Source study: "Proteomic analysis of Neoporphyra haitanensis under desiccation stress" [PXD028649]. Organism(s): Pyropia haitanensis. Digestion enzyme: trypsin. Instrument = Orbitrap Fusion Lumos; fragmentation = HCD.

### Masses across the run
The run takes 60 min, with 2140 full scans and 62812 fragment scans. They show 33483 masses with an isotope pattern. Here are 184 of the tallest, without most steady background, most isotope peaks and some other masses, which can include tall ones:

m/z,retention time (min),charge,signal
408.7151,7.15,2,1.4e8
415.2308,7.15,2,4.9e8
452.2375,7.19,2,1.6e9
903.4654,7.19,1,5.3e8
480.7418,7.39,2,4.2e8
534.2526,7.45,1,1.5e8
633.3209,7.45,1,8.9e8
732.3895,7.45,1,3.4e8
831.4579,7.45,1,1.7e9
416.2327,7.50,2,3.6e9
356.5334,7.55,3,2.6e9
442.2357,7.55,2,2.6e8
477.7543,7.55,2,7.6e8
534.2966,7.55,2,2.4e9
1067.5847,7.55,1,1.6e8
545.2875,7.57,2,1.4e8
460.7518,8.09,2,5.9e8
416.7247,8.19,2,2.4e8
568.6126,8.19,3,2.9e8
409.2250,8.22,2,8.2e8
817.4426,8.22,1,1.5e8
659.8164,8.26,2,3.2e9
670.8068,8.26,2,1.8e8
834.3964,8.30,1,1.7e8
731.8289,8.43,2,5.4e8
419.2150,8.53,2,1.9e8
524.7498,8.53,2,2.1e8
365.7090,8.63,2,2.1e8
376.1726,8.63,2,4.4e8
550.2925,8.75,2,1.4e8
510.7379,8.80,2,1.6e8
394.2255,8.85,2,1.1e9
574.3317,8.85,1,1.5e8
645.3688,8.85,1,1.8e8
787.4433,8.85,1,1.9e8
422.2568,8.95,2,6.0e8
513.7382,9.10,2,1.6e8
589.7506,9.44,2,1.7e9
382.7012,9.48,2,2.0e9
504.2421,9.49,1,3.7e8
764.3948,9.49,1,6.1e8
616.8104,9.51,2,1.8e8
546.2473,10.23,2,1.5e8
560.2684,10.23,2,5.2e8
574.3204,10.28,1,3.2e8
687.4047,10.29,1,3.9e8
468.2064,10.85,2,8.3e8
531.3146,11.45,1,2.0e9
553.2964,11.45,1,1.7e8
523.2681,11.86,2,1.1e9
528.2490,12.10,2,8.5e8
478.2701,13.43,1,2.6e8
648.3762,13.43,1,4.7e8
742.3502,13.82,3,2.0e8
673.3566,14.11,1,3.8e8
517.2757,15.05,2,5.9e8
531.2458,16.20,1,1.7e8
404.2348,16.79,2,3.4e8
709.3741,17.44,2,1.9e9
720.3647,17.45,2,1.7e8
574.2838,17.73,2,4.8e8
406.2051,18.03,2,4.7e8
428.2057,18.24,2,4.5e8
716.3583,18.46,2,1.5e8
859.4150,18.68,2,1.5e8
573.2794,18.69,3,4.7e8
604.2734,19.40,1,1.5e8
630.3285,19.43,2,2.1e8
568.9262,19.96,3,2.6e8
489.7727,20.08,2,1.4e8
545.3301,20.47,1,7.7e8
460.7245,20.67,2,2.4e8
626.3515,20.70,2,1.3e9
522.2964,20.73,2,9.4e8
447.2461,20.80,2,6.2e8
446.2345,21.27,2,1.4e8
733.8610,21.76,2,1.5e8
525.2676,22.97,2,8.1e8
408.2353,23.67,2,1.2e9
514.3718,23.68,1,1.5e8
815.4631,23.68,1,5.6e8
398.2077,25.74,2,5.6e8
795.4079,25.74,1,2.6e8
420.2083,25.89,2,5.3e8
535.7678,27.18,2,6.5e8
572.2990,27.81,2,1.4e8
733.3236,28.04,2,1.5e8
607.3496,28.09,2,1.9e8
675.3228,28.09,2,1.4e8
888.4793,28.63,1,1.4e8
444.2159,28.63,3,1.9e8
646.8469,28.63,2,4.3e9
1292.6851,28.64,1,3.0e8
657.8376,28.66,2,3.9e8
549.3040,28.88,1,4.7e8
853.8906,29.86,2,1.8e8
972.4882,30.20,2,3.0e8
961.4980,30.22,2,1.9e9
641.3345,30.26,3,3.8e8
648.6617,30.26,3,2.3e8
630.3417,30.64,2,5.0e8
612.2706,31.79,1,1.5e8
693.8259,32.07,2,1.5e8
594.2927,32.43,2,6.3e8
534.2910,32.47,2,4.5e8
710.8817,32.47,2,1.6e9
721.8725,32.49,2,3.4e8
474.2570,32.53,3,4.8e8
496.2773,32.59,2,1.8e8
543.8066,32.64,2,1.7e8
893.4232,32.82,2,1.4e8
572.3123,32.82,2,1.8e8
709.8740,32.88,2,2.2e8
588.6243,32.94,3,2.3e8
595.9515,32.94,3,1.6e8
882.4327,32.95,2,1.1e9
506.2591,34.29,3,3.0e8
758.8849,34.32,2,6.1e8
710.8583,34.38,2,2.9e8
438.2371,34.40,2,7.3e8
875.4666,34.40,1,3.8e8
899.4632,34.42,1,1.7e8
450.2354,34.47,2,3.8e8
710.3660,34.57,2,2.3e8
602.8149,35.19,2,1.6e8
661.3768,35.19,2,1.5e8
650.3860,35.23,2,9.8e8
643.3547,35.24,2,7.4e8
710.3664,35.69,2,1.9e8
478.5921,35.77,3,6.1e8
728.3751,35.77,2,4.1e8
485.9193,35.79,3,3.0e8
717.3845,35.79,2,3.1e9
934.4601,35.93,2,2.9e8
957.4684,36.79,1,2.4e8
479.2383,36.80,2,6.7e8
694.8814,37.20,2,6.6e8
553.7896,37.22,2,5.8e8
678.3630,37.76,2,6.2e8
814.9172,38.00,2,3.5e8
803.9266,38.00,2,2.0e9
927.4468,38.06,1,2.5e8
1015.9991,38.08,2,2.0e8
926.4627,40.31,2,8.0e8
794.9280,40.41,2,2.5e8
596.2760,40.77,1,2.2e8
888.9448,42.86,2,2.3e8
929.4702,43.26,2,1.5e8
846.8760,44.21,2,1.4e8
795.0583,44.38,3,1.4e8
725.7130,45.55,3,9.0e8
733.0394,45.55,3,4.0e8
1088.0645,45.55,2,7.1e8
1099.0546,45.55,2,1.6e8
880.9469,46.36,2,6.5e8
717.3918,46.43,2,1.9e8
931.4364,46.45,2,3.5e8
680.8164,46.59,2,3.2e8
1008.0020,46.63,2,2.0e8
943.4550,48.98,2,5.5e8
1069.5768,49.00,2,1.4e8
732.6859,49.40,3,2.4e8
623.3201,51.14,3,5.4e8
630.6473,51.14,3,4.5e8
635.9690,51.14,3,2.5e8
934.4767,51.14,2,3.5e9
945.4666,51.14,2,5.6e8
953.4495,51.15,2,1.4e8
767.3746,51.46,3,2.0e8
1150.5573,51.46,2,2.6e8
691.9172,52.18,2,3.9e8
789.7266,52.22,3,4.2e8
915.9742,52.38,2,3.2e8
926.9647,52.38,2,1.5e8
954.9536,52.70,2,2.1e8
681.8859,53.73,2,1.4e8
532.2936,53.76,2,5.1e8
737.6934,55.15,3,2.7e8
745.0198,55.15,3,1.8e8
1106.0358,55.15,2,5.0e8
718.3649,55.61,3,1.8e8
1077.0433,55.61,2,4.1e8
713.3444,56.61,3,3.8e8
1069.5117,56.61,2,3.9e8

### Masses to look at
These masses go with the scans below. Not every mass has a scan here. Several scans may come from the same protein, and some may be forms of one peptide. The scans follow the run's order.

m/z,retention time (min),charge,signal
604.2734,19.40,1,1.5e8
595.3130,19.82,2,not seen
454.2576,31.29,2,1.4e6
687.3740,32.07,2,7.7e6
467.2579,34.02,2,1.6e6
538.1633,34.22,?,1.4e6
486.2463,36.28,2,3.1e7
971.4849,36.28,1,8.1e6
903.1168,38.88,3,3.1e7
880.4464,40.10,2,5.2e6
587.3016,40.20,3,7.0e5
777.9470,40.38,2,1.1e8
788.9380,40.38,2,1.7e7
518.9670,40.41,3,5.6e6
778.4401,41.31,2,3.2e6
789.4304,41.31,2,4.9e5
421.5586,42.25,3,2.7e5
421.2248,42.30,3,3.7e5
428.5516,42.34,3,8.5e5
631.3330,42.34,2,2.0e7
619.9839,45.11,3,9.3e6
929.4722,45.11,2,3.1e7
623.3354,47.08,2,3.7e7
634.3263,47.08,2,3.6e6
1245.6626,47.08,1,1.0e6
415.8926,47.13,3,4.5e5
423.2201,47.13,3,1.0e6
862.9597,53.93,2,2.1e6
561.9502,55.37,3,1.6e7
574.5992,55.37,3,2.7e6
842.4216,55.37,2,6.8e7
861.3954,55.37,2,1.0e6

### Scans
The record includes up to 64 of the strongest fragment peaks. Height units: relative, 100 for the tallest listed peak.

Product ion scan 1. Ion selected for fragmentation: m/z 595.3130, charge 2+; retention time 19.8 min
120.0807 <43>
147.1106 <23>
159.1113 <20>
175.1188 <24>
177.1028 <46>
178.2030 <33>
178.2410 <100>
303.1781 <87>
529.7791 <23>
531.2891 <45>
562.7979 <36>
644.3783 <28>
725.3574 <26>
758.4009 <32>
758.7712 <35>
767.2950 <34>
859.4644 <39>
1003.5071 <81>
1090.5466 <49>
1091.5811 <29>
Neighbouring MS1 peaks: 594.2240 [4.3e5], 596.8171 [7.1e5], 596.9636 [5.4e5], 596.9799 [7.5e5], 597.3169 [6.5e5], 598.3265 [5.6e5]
Possible sequences:
1. VSGSTNILDQR (confident, 99%)
From: Allophycocyanin subunit beta-18 (apcF, Q1XDS1, Pyropia yezoensis)
Identified fragments:
  303.18 y2
  1003.51 y9
  1090.55 y10
  531.29 y4
  859.46 y7
  644.38 y5
  175.12 y1
  159.11 a2

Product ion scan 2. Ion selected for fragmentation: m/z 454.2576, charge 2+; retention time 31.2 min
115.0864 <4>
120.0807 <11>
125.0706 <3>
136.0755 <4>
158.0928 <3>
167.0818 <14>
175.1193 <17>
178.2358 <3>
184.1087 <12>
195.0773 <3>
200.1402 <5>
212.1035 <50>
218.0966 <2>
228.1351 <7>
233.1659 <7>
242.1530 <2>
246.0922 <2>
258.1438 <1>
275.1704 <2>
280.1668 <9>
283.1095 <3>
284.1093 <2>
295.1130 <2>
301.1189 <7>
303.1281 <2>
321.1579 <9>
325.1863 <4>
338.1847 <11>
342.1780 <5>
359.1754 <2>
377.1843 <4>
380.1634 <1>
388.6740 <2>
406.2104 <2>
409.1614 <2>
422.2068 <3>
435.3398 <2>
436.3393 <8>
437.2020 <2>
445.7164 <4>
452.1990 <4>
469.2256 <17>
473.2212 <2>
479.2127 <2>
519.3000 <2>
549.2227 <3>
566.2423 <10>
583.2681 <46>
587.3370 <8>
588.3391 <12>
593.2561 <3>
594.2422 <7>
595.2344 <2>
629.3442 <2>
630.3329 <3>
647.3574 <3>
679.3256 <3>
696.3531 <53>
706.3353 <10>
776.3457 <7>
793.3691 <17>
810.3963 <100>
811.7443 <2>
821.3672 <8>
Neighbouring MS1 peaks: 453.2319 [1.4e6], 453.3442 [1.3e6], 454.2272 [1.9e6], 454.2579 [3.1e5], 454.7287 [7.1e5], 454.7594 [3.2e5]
Possible sequences:
1. FLQIMQK (likely, 70%)
From: 40S ribosomal protein S15a (H2ELY4, Pyropia haitanensis), if the peptide is right
Identified fragments:
  120.08 imm. F
  233.17 a2
  647.36 y5
  630.33 y5-17
  406.21 y3
  519.30 y4
  275.17 y2
  258.14 y2-17

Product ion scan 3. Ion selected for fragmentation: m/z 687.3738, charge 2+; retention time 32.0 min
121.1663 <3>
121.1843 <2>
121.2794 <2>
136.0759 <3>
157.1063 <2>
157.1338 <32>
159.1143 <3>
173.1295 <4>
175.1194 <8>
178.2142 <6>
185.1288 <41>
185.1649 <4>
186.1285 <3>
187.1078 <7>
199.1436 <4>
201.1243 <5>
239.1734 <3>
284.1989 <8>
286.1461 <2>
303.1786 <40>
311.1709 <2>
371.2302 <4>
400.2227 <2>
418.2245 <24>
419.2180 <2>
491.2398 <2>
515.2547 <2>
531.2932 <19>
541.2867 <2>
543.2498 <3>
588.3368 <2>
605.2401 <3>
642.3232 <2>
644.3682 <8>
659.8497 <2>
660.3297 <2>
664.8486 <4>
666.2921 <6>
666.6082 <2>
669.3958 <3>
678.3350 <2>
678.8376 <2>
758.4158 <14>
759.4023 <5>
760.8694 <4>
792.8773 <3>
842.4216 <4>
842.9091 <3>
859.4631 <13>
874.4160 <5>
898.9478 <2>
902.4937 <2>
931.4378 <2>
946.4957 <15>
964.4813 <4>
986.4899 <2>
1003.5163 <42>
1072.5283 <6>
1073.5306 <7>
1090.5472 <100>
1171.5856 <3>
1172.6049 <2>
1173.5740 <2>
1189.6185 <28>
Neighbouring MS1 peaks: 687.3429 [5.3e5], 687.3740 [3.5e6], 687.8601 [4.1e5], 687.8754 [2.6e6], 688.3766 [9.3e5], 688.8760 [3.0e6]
Compared with scan 1, this peptide measures about 184.12 Da heavier. The peaks in common include that scan's y1, y2, y4, y5, y7, y9 and y10.
Possible sequences:
1. ALVSGSTNILDQR (confident, 99%)
From: Allophycocyanin subunit beta-18 (apcF, Q1XDS1, Pyropia yezoensis)
Identified fragments:
  1090.55 y10
  1003.52 y9
  185.13 b2
  303.18 y2
  157.13 a2
  1189.62 y11
  531.29 y4
  946.50 y8
  758.42 y6
  859.46 y7
  644.37 y5
  284.20 b3
  175.12 y1
  187.11 int. VS
  1073.53 y10-17
  1072.53 y10-18
  371.23 b4
  159.11 int. VS-28
  986.49 y9-17

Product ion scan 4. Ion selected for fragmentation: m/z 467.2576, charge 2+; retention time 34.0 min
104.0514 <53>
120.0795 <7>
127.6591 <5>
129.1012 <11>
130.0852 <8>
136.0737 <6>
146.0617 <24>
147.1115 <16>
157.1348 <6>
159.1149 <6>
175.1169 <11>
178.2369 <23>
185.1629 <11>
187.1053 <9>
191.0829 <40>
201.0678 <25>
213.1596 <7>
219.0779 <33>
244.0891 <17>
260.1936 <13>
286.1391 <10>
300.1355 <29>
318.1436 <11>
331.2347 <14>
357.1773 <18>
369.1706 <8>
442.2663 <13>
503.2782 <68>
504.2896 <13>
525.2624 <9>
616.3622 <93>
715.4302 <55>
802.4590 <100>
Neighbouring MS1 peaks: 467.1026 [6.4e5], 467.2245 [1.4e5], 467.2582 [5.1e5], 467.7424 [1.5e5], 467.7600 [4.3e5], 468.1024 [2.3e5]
Possible sequences:
1. MSVLGDALK (confident, 99%)
From: 40S ribosomal protein S15a (H2ELY4, Pyropia haitanensis)
Identified fragments:
  802.46 y8
  616.36 y6
  503.28 y5
  715.43 y7
  104.05 imm. M
  191.08 a2
  219.08 b2
  300.14 b3-18
  201.07 b2-18
  244.09 int. GDA
  147.11 y1
  331.23 y3
  260.19 y2
  185.16 int. VL-28
  318.14 b3
  129.10 y1-18
  286.14 int. LGD
  187.11 int. SV
  130.09 y1-17
  213.16 int. VL

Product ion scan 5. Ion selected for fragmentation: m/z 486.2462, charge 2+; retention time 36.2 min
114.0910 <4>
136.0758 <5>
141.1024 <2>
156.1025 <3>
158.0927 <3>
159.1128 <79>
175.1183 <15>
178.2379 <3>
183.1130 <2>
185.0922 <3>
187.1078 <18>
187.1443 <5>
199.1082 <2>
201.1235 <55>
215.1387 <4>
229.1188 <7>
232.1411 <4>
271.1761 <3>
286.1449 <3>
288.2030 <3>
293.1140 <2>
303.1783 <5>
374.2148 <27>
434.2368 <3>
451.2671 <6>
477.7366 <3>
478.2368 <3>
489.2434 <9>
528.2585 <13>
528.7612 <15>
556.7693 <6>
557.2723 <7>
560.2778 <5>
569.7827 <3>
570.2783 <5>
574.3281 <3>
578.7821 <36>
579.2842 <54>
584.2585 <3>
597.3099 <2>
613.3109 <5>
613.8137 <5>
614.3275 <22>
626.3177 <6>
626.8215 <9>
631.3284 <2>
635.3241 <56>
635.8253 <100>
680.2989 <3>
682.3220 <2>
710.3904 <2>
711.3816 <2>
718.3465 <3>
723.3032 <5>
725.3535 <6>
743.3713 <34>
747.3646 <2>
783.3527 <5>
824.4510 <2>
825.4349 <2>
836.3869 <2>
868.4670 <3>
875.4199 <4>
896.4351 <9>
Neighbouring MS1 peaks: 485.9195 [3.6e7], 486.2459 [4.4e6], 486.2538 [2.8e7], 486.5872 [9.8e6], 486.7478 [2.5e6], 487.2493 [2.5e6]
Possible sequences:
1. DIEYYLR (confident, 98%)
From: Allophycocyanin subunit beta-18 (apcF, Q1XDS1, Pyropia yezoensis)
Identified fragments:
  201.12 a2
  743.37 y5
  614.33 y4
  175.12 y1
  229.12 b2
  725.35 y5-18
  451.27 y3
  136.08 imm. Y
  478.24 precursor-17^2+ iso1
  288.20 y2
  477.74 precursor-17^2+
  271.18 y2-17
  434.24 y3-17
  158.09 y1-17
  597.31 y4-17

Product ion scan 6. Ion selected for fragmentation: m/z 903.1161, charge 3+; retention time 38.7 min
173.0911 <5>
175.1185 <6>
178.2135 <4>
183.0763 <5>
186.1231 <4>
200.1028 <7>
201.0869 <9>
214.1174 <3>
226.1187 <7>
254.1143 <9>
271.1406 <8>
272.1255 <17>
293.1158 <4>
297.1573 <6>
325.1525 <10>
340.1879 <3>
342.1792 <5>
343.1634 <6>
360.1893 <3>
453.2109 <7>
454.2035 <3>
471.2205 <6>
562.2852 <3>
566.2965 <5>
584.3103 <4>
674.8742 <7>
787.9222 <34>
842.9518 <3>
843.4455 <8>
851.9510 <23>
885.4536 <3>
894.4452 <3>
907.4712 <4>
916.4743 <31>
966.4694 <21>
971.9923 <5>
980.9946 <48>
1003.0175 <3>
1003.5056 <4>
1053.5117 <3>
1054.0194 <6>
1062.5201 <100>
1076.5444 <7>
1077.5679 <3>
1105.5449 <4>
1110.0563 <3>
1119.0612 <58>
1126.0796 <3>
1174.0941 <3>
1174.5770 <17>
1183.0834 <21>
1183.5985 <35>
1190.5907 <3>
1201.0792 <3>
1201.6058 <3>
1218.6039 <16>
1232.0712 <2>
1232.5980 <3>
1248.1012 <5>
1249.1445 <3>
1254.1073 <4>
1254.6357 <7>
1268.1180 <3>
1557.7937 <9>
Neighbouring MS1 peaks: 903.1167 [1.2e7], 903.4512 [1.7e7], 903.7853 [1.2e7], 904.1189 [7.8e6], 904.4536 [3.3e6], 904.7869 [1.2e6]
Possible sequences: not identified

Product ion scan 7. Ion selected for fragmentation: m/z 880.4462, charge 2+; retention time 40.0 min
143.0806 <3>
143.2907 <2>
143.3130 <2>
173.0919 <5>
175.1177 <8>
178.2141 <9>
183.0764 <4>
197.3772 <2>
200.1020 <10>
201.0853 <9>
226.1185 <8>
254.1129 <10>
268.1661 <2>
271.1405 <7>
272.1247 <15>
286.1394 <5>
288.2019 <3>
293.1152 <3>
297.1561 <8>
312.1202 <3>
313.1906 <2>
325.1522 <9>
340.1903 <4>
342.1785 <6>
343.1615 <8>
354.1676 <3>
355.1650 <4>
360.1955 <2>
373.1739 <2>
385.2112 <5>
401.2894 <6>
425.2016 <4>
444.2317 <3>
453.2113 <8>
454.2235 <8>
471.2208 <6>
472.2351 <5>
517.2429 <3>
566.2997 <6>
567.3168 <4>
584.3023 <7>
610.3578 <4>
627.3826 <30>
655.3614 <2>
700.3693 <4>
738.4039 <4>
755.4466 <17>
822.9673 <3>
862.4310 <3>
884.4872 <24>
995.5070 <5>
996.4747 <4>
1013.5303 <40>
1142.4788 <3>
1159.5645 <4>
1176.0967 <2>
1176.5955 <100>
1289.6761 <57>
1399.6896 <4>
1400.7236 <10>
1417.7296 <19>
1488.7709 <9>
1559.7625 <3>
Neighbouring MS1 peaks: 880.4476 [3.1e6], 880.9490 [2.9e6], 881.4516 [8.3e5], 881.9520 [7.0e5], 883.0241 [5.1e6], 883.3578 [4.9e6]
Possible sequences:
1. EAAAQLYEEQPELLR (confident, 99%)
From: Allophycocyanin subunit beta-18 (apcF, Q1XDS1, Pyropia yezoensis)
Identified fragments:
  1176.60 y9
  1289.68 y10
  1013.53 y8
  627.38 y5
  884.49 y7
  1417.73 y11
  755.45 y6
  272.12 b3
  1400.72 y11-17
  254.11 b3-18
  200.10 int. AQ
  325.15 b4-18
  1488.77 y12
  201.09 b2
  175.12 y1
  343.16 b4
  453.21 b5-18
  226.12 int. QP
  584.30 b6
  271.14 int. AAQ
  566.30 b6-18
  471.22 b5
  401.29 y3
  342.18 int. AAAQ
  995.51 y8-18
  173.09 a2
  183.08 b2-18
  700.37 y11-18^2+
  738.40 y6-17
  610.36 y5-17
  1159.56 y9-17
  143.08 int. AA
  293.12 int. YE
  288.20 y2

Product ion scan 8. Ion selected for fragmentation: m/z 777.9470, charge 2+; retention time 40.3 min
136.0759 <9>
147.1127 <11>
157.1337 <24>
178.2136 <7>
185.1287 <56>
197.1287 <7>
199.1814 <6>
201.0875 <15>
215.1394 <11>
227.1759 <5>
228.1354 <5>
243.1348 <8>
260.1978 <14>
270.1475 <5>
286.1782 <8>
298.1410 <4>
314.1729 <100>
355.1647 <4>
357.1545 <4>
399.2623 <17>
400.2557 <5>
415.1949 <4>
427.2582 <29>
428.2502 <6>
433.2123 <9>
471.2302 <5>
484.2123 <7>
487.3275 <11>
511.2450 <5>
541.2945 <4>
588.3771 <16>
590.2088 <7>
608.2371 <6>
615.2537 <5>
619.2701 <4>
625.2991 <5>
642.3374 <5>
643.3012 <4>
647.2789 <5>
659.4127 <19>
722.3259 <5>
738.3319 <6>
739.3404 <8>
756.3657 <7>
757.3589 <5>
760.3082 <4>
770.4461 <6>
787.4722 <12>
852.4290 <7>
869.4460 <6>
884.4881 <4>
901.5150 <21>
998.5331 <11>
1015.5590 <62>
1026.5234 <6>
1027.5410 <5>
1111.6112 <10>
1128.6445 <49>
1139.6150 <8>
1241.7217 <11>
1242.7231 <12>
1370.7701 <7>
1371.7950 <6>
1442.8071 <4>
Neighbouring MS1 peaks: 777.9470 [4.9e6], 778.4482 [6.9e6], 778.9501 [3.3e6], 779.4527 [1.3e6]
Possible sequences:
1. IAEIINNQATNILK (confident, 99%)
From: a variant or close relative of Allophycocyanin subunit beta-18 (apcF, Q1XDS1, Pyropia yezoensis)
Identified fragments:
  314.17 b3
  1015.56 y9
  185.13 b2
  1128.64 y10
  427.26 b4
  157.13 a2
  901.52 y8
  659.41 y6
  399.26 a4
  588.38 y5
  201.09 int. AE
  260.20 y2
  1242.72 y11 iso1
  787.47 y7
  147.11 y1
  487.33 y4
  1241.72 y11
  998.53 y9-17
  215.14 int. EI-28
  1111.61 y10-17
  243.13 int. EI
  286.18 a3
  1370.77 y12
  770.45 y7-17
  199.18 int. II-28
  228.14 int. IN
  227.18 int. II
  415.19 int. NQAT
  357.15 int. NNQ
  884.49 y8-17

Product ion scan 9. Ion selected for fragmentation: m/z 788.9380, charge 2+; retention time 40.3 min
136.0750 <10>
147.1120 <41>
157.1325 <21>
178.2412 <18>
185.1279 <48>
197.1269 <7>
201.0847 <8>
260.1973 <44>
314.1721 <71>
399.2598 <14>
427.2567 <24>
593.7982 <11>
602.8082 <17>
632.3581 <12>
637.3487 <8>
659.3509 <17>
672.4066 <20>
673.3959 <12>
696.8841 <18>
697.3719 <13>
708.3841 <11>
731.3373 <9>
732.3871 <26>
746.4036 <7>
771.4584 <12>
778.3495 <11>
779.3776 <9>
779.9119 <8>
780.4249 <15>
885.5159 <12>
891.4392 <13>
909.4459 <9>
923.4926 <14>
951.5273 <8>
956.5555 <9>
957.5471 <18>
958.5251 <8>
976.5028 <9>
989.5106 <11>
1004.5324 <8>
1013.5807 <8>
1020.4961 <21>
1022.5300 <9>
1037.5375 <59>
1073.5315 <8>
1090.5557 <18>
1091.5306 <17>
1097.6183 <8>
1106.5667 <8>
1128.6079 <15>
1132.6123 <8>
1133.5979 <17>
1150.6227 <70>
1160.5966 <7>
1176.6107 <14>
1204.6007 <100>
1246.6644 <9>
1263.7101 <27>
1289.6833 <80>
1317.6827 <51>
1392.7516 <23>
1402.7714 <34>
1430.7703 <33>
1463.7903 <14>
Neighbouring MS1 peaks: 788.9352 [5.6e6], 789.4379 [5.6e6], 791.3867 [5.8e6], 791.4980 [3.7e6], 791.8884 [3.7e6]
Possible sequences: not identified

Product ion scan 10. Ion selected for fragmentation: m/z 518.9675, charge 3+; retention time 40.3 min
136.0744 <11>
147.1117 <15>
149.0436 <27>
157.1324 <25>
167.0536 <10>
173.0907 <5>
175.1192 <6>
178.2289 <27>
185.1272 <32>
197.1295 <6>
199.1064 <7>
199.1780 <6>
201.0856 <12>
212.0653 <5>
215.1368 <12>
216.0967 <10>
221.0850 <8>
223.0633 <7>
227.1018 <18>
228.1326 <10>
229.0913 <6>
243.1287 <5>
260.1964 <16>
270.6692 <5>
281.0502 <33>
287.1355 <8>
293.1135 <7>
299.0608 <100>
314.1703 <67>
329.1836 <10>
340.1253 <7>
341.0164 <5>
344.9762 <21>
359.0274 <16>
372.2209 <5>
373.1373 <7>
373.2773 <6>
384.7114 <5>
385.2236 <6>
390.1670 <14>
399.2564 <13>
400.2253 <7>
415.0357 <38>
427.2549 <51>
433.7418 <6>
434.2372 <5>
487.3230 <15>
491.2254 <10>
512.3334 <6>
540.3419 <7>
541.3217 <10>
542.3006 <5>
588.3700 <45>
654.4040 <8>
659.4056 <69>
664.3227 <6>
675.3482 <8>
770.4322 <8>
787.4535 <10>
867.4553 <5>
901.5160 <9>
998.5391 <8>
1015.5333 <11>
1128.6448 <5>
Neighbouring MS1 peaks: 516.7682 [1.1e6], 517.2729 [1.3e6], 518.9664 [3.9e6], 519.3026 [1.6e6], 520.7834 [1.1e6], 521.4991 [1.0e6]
Same neutral mass as scan 8, at another charge and at about the same time. The peaks in common include that scan's y1, y2, y4, y5, y6, y7, y8 and y10.
Possible sequences:
1. IAEIINNQATNILK (confident, 99%)
From: a variant or close relative of Allophycocyanin subunit beta-18 (apcF, Q1XDS1, Pyropia yezoensis)
Identified fragments:
  659.41 y6
  314.17 b3
  427.25 b4
  588.37 y5
  185.13 b2
  157.13 a2
  260.20 y2
  147.11 y1
  487.32 y4
  399.26 a4
  201.09 int. AE
  1015.53 y9
  329.18 int. TNI
  787.45 y7
  216.10 int. TN
  228.13 int. IN
  901.52 y8
  998.54 y9-17
  287.14 int. ATN
  770.43 y7-17
  540.34 b5
  229.09 int. NN
  373.28 y3
  1128.64 y10
  173.09 int. AT

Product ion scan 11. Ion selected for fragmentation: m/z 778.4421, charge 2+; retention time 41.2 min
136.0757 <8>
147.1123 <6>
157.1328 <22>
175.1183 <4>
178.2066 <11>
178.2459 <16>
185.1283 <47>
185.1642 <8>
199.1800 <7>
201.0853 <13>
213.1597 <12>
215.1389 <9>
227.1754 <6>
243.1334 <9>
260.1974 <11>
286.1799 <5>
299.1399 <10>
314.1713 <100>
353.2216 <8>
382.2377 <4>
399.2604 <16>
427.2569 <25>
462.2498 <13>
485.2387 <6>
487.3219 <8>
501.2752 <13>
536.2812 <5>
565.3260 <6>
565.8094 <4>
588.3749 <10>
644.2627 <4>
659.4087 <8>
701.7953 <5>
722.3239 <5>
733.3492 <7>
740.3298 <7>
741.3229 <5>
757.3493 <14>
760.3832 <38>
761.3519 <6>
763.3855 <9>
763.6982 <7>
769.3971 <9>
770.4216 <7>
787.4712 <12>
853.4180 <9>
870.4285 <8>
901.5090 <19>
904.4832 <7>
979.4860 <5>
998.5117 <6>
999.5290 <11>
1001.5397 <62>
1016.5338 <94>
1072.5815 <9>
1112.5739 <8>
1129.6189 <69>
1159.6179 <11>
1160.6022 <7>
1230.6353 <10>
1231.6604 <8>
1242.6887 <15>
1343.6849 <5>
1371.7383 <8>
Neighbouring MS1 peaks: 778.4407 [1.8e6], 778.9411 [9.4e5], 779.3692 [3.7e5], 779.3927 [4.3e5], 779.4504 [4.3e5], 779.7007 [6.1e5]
Possible sequences:
1. IAEIINDQATNILK (confident, 98%)
From: Allophycocyanin subunit beta-18 (apcF, Q1XDS1, Pyropia yezoensis)
Identified fragments:
  314.17 b3
  1016.53 y9
  1129.62 y10
  185.13 b2
  427.26 b4
  157.13 a2
  399.26 a4
  1242.69 y11
  201.09 int. AE
  787.47 y7
  260.20 y2
  588.37 y5
  215.14 int. EI-28
  769.40 b7
  243.13 int. EI
  1112.57 y10-17
  487.32 y4
  659.41 y6
  1371.74 y12
  199.18 int. II-28
  998.51 y9-18
  227.18 int. II
  147.11 y1
  286.18 a3

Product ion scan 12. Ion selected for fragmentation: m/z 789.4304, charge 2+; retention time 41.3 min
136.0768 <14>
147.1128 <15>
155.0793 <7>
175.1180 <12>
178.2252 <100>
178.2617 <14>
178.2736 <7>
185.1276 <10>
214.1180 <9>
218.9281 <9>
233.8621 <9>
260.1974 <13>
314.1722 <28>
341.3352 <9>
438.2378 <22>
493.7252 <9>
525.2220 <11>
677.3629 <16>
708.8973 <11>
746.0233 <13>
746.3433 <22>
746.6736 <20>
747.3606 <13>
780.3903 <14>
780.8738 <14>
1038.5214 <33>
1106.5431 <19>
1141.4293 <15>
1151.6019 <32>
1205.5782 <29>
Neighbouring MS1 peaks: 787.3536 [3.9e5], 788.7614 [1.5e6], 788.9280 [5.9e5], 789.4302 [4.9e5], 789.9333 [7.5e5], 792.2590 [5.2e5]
Compared with scan 11, this peptide measures about 21.98 Da heavier. Shared peaks include that scan's b2, b3, y1 and y2. Moved by the same mass: that scan's y9 to 1038.52, y10 to 1151.60.
Possible sequences:
1. IAEIINDQATNILK with a sodium ion in place of a proton (+21.982 Da) (unlocalised) (probable, 90%)
From: Allophycocyanin subunit beta-18 (apcF, Q1XDS1, Pyropia yezoensis)
Identified fragments:
  1038.52 y9
  1151.60 y10
  1205.58 b11
  314.17 b3
  147.11 y1
  260.20 y2
  185.13 b2

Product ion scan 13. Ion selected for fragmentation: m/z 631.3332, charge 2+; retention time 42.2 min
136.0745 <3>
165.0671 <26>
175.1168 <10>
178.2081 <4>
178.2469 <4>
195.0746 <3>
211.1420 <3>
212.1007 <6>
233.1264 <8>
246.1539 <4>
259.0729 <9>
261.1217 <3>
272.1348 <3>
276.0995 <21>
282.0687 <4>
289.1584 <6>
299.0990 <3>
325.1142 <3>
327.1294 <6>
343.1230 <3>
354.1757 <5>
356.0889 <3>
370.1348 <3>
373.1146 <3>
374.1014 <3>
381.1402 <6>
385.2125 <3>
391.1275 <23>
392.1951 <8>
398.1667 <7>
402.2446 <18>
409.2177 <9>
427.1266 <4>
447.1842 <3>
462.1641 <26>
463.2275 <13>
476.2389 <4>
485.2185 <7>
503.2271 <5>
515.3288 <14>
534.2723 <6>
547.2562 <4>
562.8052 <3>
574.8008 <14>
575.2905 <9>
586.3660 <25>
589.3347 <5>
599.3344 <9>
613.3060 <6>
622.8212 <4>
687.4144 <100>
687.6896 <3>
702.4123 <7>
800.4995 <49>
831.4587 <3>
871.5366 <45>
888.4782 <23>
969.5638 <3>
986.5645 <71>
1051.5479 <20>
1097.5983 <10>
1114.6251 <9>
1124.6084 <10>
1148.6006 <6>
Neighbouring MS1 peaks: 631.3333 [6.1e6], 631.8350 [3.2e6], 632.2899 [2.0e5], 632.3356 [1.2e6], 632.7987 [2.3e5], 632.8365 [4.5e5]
Possible sequences:
1. M[Oxidation]QDAITAILNR (confident, 99%)
From: Allophycocyanin subunit beta-18 (apcF, Q1XDS1, Pyropia yezoensis)
Identified fragments:
  687.41 y6
  986.56 y9
  800.50 y7
  871.54 y8
  462.16 b4
  586.37 y5
  391.13 b3
  276.10 b2
  402.24 y3
  515.33 y4
  175.12 y1
  1097.60 y10-17
  1114.63 y10
  599.33 precursor-64^2+
  259.07 b2-17
  398.17 b4-64
  212.10 b2-64
  327.13 b3-64
  289.16 y2
  622.82 precursor-17^2+
  373.11 b3-18
  272.13 y2-17
  385.21 y3-17
  374.10 b3-17

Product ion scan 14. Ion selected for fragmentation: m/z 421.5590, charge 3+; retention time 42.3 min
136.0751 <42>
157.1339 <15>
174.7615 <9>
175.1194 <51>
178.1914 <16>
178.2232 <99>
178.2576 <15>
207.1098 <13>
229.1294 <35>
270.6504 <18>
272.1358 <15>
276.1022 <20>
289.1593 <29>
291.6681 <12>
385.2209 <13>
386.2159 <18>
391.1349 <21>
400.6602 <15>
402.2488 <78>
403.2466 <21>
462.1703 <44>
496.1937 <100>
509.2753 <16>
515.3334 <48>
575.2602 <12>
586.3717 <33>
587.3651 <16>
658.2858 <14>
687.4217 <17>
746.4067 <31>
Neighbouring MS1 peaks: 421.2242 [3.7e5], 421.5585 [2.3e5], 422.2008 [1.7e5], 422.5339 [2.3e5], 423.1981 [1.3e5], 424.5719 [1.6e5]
Possible sequences:
1. M[Oxidation]QDAITAILNR picked at isotope +1 (confident, 99%)
From: Allophycocyanin subunit beta-18 (apcF, Q1XDS1, Pyropia yezoensis)
Identified fragments:
  402.25 y3
  175.12 y1
  515.33 y4
  462.17 b4
  586.37 y5
  289.16 y2
  391.13 b3
  276.10 b2
  687.42 y6
  272.14 y2-17
  658.29 b6-18
  385.22 y3-17
  575.26 b5

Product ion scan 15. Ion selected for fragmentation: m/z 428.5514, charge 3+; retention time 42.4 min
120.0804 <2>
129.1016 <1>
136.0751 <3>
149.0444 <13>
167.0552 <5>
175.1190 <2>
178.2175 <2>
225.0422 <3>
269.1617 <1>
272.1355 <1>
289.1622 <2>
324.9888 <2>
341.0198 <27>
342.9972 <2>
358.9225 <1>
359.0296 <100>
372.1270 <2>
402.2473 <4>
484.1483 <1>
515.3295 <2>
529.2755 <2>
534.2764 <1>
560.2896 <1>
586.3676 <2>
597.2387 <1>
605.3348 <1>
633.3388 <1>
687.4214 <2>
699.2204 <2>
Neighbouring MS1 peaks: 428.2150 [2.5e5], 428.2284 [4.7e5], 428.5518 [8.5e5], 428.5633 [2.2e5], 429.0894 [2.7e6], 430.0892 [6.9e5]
Possible sequences:
1. M[Oxidation]QDAITAILNR with a sodium ion in place of a proton (+21.982 Da); the site is not settled (possible, 40%)
From: Allophycocyanin subunit beta-18 (apcF, Q1XDS1, Pyropia yezoensis), if the peptide is right
Identified fragments:
  402.25 y3
  515.33 y4
  175.12 y1
  586.37 y5
  687.42 y6
  289.16 y2
  272.14 y2-17
  484.15 b4
  560.29 y10-17^2+
  597.24 b5

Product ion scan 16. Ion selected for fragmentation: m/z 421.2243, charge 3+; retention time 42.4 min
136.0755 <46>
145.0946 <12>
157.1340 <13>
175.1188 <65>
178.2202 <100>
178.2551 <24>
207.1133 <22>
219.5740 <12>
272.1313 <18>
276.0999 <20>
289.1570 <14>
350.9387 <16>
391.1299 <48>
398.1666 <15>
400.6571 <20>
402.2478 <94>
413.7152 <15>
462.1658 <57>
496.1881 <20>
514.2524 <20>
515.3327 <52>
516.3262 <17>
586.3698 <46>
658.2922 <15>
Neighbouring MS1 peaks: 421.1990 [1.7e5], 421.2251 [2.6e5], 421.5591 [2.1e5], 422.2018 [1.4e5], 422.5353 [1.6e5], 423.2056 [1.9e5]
Same neutral mass as scan 13, at another charge and at about the same time. Shared peaks include scan 13's b2, b3, b4, y1, y3, y4 and y5.
Possible sequences:
1. M[Oxidation]QDAITAILNR (confident, 99%)
From: Allophycocyanin subunit beta-18 (apcF, Q1XDS1, Pyropia yezoensis)
Identified fragments:
  402.25 y3
  175.12 y1
  462.17 b4
  515.33 y4
  391.13 b3
  586.37 y5
  276.10 b2
  272.13 y2-17
  658.29 b6-18
  398.17 b4-64

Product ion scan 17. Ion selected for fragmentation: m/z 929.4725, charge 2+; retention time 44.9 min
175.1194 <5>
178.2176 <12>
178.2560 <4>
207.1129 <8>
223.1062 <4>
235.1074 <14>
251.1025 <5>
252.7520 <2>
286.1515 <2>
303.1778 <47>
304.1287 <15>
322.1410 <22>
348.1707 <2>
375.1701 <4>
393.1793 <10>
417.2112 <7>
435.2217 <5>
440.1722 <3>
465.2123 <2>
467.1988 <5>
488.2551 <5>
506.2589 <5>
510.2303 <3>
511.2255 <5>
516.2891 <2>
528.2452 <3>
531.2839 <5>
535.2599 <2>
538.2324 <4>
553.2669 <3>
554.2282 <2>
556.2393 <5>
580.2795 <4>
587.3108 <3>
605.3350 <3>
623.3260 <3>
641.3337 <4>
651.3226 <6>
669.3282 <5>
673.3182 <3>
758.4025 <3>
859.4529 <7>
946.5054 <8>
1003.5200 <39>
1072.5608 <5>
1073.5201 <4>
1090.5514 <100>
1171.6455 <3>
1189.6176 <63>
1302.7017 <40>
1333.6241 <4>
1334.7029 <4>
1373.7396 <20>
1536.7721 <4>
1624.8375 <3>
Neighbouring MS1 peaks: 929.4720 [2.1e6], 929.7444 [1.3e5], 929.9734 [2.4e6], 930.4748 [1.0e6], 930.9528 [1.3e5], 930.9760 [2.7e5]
Against scan 3, the neutral mass is about 484.20 Da heavier. The peaks in common include scan 3's y1, y2, y4, y7, y8, y9, y10 and y11. Moved by the same mass: that scan's b2 to 669.33 (b6 here).
Possible sequences:
1. YASYALVSGSTNILDQR (confident, 99%)
From: Allophycocyanin subunit beta-18 (apcF, Q1XDS1, Pyropia yezoensis)
Identified fragments:
  1090.55 y10
  1189.62 y11
  303.18 y2
  1302.70 y12
  1003.52 y9
  322.14 b3
  1373.74 y13
  304.13 b3-18
  235.11 b2
  393.18 int. ASYA
  946.51 y8
  207.11 a2
  859.45 y7
  651.32 b6-18
  531.28 y4
  556.24 b5
  175.12 y1
  669.33 b6
  467.20 b4-18
  435.22 int. SYAL
  251.10 int. SY
  538.23 b5-18
  1073.52 y10-17
  223.11 int. SY-28
  641.33 a6
  528.25 a5
  286.15 y2-17

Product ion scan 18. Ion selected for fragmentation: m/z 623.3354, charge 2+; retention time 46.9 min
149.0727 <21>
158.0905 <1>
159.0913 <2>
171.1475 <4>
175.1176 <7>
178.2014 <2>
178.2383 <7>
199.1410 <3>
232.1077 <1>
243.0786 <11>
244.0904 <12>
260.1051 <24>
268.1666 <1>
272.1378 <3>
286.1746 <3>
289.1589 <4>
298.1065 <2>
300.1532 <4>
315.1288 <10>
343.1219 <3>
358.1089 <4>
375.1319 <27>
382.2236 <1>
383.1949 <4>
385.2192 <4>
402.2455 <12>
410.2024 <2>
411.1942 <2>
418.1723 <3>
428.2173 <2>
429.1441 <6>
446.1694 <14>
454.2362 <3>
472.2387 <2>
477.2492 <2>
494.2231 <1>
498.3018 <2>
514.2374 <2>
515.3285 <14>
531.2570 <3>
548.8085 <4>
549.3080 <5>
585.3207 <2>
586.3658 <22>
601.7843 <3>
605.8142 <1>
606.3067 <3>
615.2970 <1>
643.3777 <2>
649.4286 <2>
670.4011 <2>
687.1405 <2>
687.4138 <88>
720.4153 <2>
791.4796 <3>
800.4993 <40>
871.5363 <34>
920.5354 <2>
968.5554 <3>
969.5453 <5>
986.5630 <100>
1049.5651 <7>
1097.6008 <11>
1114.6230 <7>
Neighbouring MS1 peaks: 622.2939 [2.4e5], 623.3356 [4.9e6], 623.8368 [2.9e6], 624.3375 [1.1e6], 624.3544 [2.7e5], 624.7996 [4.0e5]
Relative to scan 16, this peptide measures about 15.99 Da lighter. The peaks in common include that scan's y1, y3, y4 and y5. Moved by the same mass: that scan's b2 to 260.11, b3 to 375.13, b4 to 446.17.
Possible sequences:
1. MQDAITAILNR (confident, 99%)
From: Allophycocyanin subunit beta-18 (apcF, Q1XDS1, Pyropia yezoensis)
Identified fragments:
  986.56 y9
  687.41 y6
  800.50 y7
  871.54 y8
  375.13 b3
  260.11 b2
  586.37 y5
  515.33 y4
  446.17 b4
  402.25 y3
  244.09 int. QD
  243.08 b2-17
  1097.60 y10-17
  315.13 int. QDA
  1114.62 y10
  175.12 y1
  429.14 b4-17
  549.31 y10-17^2+
  969.55 y9-17
  289.16 y2
  548.81 y10-18^2+
  358.11 b3-17
  300.15 int. DAI
  385.22 y3-17
  286.17 int. AIT
  272.14 y2-17
  418.17 a4
  968.56 y9-18
  498.30 y4-17
  232.11 a2
  268.17 int. AIT-18
  158.09 y1-17

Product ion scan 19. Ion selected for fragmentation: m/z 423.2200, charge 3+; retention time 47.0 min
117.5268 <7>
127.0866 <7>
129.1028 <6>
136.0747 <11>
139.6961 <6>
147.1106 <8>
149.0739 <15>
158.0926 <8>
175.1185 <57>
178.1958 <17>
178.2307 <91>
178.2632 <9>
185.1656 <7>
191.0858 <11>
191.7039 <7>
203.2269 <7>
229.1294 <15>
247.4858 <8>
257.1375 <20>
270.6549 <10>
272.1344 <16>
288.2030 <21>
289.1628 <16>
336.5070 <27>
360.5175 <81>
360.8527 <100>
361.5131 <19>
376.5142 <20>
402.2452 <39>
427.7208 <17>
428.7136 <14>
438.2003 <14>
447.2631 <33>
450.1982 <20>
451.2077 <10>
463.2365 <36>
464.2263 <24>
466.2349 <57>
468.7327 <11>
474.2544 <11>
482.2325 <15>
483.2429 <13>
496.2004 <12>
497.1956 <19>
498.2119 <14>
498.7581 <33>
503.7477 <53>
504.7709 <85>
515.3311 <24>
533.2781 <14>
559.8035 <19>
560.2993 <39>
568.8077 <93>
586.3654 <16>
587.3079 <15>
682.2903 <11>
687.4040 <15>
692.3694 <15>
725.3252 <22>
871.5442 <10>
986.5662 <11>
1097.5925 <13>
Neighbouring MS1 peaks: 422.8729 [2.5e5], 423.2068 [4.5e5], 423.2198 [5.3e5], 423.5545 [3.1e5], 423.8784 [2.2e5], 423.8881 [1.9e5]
Relative to scan 18, the neutral mass is about 21.98 Da heavier. The peaks in common include scan 18's y1, y2, y3, y4, y5, y6 and y8.
Possible sequences:
1. MQDAITAILNR plus a sodium ion in place of a proton (+21.982 Da), site not determined (probable, 90%)
From: Allophycocyanin subunit beta-18 (apcF, Q1XDS1, Pyropia yezoensis)
Identified fragments:
  568.81 y10^2+
  504.77 y9^2+
  175.12 y1
  560.30 y10-17^2+
  402.25 y3
  515.33 y4
  450.20 int. QD[Cation:Na]AI
  559.80 y10-18^2+
  289.16 y2
  272.13 y2-17
  586.37 y5
  687.40 y6
  682.29 b6
  871.54 y8
  158.09 y1-17

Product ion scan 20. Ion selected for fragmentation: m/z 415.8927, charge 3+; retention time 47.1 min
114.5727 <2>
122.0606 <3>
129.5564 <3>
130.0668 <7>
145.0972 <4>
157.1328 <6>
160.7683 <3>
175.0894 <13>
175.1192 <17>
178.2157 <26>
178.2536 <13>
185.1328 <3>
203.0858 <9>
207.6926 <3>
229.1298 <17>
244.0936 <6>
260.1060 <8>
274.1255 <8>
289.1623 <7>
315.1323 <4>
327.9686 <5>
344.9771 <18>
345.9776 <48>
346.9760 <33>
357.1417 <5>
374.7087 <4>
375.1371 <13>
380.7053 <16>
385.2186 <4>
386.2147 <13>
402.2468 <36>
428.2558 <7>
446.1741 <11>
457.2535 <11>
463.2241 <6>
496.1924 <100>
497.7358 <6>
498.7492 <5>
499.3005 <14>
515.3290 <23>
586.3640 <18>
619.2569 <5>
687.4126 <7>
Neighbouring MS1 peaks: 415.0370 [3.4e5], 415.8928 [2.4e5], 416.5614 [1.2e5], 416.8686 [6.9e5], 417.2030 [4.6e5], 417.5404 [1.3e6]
The same neutral mass as scan 18, in a different charge state and at about the same time. Shared peaks include that scan's b3, b4, y1, y2, y3, y4, y5 and y6.
Possible sequences:
1. MQDAITAILNR (confident, 99%)
From: Allophycocyanin subunit beta-18 (apcF, Q1XDS1, Pyropia yezoensis)
Identified fragments:
  402.25 y3
  515.33 y4
  586.36 y5
  175.12 y1
  375.14 b3
  446.17 b4
  260.11 b2
  289.16 y2
  687.41 y6
  385.22 y3-17
  315.13 int. QDA

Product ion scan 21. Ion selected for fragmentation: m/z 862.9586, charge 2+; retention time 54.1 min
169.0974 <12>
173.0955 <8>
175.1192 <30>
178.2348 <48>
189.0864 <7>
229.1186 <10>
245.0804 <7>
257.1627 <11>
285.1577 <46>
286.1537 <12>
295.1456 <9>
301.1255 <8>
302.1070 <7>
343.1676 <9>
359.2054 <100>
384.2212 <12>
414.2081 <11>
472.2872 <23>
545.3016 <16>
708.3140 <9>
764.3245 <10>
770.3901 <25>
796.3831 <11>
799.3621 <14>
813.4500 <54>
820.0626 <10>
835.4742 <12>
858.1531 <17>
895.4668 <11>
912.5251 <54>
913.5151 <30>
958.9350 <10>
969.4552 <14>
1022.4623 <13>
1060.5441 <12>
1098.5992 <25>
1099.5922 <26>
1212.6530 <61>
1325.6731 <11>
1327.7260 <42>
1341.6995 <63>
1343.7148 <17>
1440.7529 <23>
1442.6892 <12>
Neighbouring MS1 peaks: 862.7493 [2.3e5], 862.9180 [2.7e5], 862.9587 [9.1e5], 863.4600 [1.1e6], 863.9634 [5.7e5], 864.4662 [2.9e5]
Possible sequences:
1. VGQVENWVNNLLPSR (confident, 99%)
From: 40S ribosomal protein S15a (H2ELY4, Pyropia haitanensis)
Identified fragments:
  359.21 y3
  1341.70 y11
  1212.65 y10
  813.45 y7
  912.53 y8
  285.16 b3
  175.12 y1
  1098.60 y9
  1440.75 y12
  472.29 y4
  286.15 int. WV
  384.22 b4
  257.16 a3
  229.12 int. VE

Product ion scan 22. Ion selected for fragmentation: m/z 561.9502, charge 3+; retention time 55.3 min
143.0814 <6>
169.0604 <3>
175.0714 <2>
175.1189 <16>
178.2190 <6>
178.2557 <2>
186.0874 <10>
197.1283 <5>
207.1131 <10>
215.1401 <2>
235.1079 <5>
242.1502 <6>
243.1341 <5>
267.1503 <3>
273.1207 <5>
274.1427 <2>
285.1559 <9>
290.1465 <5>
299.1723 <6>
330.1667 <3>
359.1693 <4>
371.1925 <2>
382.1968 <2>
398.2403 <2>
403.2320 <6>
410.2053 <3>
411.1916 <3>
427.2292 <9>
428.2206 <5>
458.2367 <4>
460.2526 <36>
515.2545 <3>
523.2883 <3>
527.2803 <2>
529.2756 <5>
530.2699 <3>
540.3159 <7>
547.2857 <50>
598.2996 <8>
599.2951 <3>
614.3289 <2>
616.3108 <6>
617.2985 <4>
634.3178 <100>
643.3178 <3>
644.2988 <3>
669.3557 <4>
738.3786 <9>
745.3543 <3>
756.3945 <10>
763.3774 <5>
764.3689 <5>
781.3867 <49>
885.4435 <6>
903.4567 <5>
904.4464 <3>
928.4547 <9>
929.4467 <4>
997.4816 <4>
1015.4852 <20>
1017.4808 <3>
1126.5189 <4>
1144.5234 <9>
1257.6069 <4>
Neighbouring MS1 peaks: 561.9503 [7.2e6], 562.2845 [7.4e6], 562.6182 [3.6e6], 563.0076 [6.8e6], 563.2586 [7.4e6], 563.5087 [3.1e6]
Possible sequences:
1. AAVGQIESFFSSGLDR (confident, 99%)
From: a variant or close relative of Allophycocyanin subunit beta-18 (apcF, Q1XDS1, Pyropia yezoensis)
Identified fragments:
  634.32 y6
  547.29 y5
  781.39 y7
  460.25 y4
  1015.49 y9
  175.12 y1
  756.39 b8
  186.09 int. GQ
  207.11 int. SF-28
  928.45 y8
  1144.52 y10
  738.38 b8-18
  427.23 b5
  285.16 int. VGQ
  540.32 b6
  299.17 b4
  242.15 b3
  403.23 y3
  143.08 b2
  885.44 b9-18
  616.31 y6-18
  903.46 b9
  763.38 y7-18
  235.11 int. SF
  290.15 y2
  273.12 y2-17
  243.13 int. IE
  529.28 y5-18
  764.37 y7-17
  617.30 y6-17
  1126.52 y10-18
  997.48 y9-18
  669.36 b7
  1257.61 y11
  523.29 b6-17
  410.21 b5-17
  330.17 int. IES
  382.20 y7-18^2+
  274.14 y5^2+
  398.24 int. VGQI
  175.07 int. SS
  371.19 int. QIE
  215.14 int. IE-28

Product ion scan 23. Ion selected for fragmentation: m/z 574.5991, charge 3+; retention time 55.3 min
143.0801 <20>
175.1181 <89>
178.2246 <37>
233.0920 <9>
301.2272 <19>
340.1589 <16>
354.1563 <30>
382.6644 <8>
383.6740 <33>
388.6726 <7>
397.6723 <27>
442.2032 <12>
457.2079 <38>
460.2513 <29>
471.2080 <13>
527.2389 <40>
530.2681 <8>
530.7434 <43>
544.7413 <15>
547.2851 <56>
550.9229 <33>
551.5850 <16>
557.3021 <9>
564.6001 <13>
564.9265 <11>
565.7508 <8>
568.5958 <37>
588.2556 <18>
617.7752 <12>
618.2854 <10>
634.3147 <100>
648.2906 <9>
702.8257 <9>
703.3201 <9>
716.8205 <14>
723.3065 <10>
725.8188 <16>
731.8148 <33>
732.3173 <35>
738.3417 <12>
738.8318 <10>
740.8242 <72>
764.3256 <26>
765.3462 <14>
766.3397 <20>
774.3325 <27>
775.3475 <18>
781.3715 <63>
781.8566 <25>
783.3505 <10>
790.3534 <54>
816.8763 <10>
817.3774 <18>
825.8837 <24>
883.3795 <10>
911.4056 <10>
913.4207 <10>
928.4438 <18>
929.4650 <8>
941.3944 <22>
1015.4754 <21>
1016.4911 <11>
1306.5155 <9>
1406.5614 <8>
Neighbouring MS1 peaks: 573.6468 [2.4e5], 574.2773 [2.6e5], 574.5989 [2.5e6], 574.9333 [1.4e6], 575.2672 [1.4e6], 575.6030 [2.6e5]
Relative to scan 22, this peptide measures about 37.95 Da heavier. Recurring here: scan 22's b2, y1, y4, y5, y6, y7, y8 and y9. Moved by the same mass: that scan's b9 to 941.39.
Possible sequences:
1. AAVGQIESFFSSGLDR with a calcium ion in place of two protons (+37.947 Da) (unlocalised) (probable, 90%)
From: a variant or close relative of Allophycocyanin subunit beta-18 (apcF, Q1XDS1, Pyropia yezoensis)
Identified fragments:
  634.31 y6
  175.12 y1
  740.82 y13^2+
  781.37 y7
  547.29 y5
  790.35 y14^2+
  527.24 y14^3+
  568.60 precursor-18^3+
  732.32 y13-17^2+
  731.81 y13-18^2+
  460.25 y4
  781.86 y14-17^2+
  825.88 y15^2+
  941.39 b9
  1015.48 y9
  143.08 b2
  817.38 y15-17^2+
  928.44 y8
  816.88 y15-18^2+
  703.32 y12-18^2+
  648.29 y11^2+

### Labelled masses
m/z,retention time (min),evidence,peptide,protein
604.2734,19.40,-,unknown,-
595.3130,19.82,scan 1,VSGSTNILDQR,apcF
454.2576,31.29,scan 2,FLQIMQK (uncertain),"40S ribosomal protein S15a (H2ELY4), if the peptide is right"
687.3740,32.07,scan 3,ALVSGSTNILDQR,apcF
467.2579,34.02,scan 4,MSVLGDALK,40S ribosomal protein S15a (H2ELY4)
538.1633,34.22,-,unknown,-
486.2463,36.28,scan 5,DIEYYLR,apcF
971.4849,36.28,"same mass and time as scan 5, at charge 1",DIEYYLR,apcF
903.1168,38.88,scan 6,unknown,-
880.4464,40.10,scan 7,EAAAQLYEEQPELLR,apcF
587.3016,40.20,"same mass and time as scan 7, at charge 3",EAAAQLYEEQPELLR,apcF
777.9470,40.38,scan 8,IAEIINNQATNILK,a variant or close relative of apcF
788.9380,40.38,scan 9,unknown,-
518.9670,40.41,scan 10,IAEIINNQATNILK,a variant or close relative of apcF
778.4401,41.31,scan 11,IAEIINDQATNILK,apcF
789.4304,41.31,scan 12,"IAEIINDQATNILK plus a sodium ion in place of a proton (+21.982 Da), site not determined",apcF
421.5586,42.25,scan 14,M[Oxidation]QDAITAILNR picked at isotope +1,apcF
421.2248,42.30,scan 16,M[Oxidation]QDAITAILNR,apcF
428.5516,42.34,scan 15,"M[Oxidation]QDAITAILNR, carrying a sodium ion in place of a proton (+21.982 Da) at an undetermined site (only a guess)","apcF, if the peptide is right"
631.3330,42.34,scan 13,M[Oxidation]QDAITAILNR,apcF
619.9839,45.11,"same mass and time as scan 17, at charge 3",YASYALVSGSTNILDQR,apcF
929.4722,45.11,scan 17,YASYALVSGSTNILDQR,apcF
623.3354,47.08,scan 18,MQDAITAILNR,apcF
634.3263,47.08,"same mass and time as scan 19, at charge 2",MQDAITAILNR with a sodium ion in place of a proton (+21.982 Da) (unlocalised),apcF
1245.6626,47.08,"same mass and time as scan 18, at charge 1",MQDAITAILNR,apcF
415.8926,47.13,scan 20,MQDAITAILNR,apcF
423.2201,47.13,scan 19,MQDAITAILNR with a sodium ion in place of a proton (+21.982 Da); the site is not settled,apcF
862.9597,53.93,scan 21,VGQVENWVNNLLPSR,40S ribosomal protein S15a (H2ELY4)
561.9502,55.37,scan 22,AAVGQIESFFSSGLDR,a variant or close relative of apcF
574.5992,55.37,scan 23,AAVGQIESFFSSGLDR with a calcium ion in place of two protons (+37.947 Da); the site is not settled,a variant or close relative of apcF
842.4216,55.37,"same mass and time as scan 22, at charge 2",AAVGQIESFFSSGLDR,a variant or close relative of apcF
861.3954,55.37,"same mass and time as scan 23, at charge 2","AAVGQIESFFSSGLDR, carrying a calcium ion in place of two protons (+37.947 Da) at an undetermined site",a variant or close relative of apcF

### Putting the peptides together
- Scans 1, 3, 5, 7, 8, 10, 11, 12, 13, 14, 16, 17, 18, 19, 20, 22 and 23: 9 peptides of Allophycocyanin subunit beta-18 (apcF, Q1XDS1, Pyropia yezoensis) or of its close relatives. Scan 15 may belong here too.
- Scans 4 and 21: 2 peptides of 40S ribosomal protein S15a (H2ELY4, Pyropia haitanensis). These scans cover residues 4-12 and 83-97 of its 130 residues. Scan 2 may belong here too.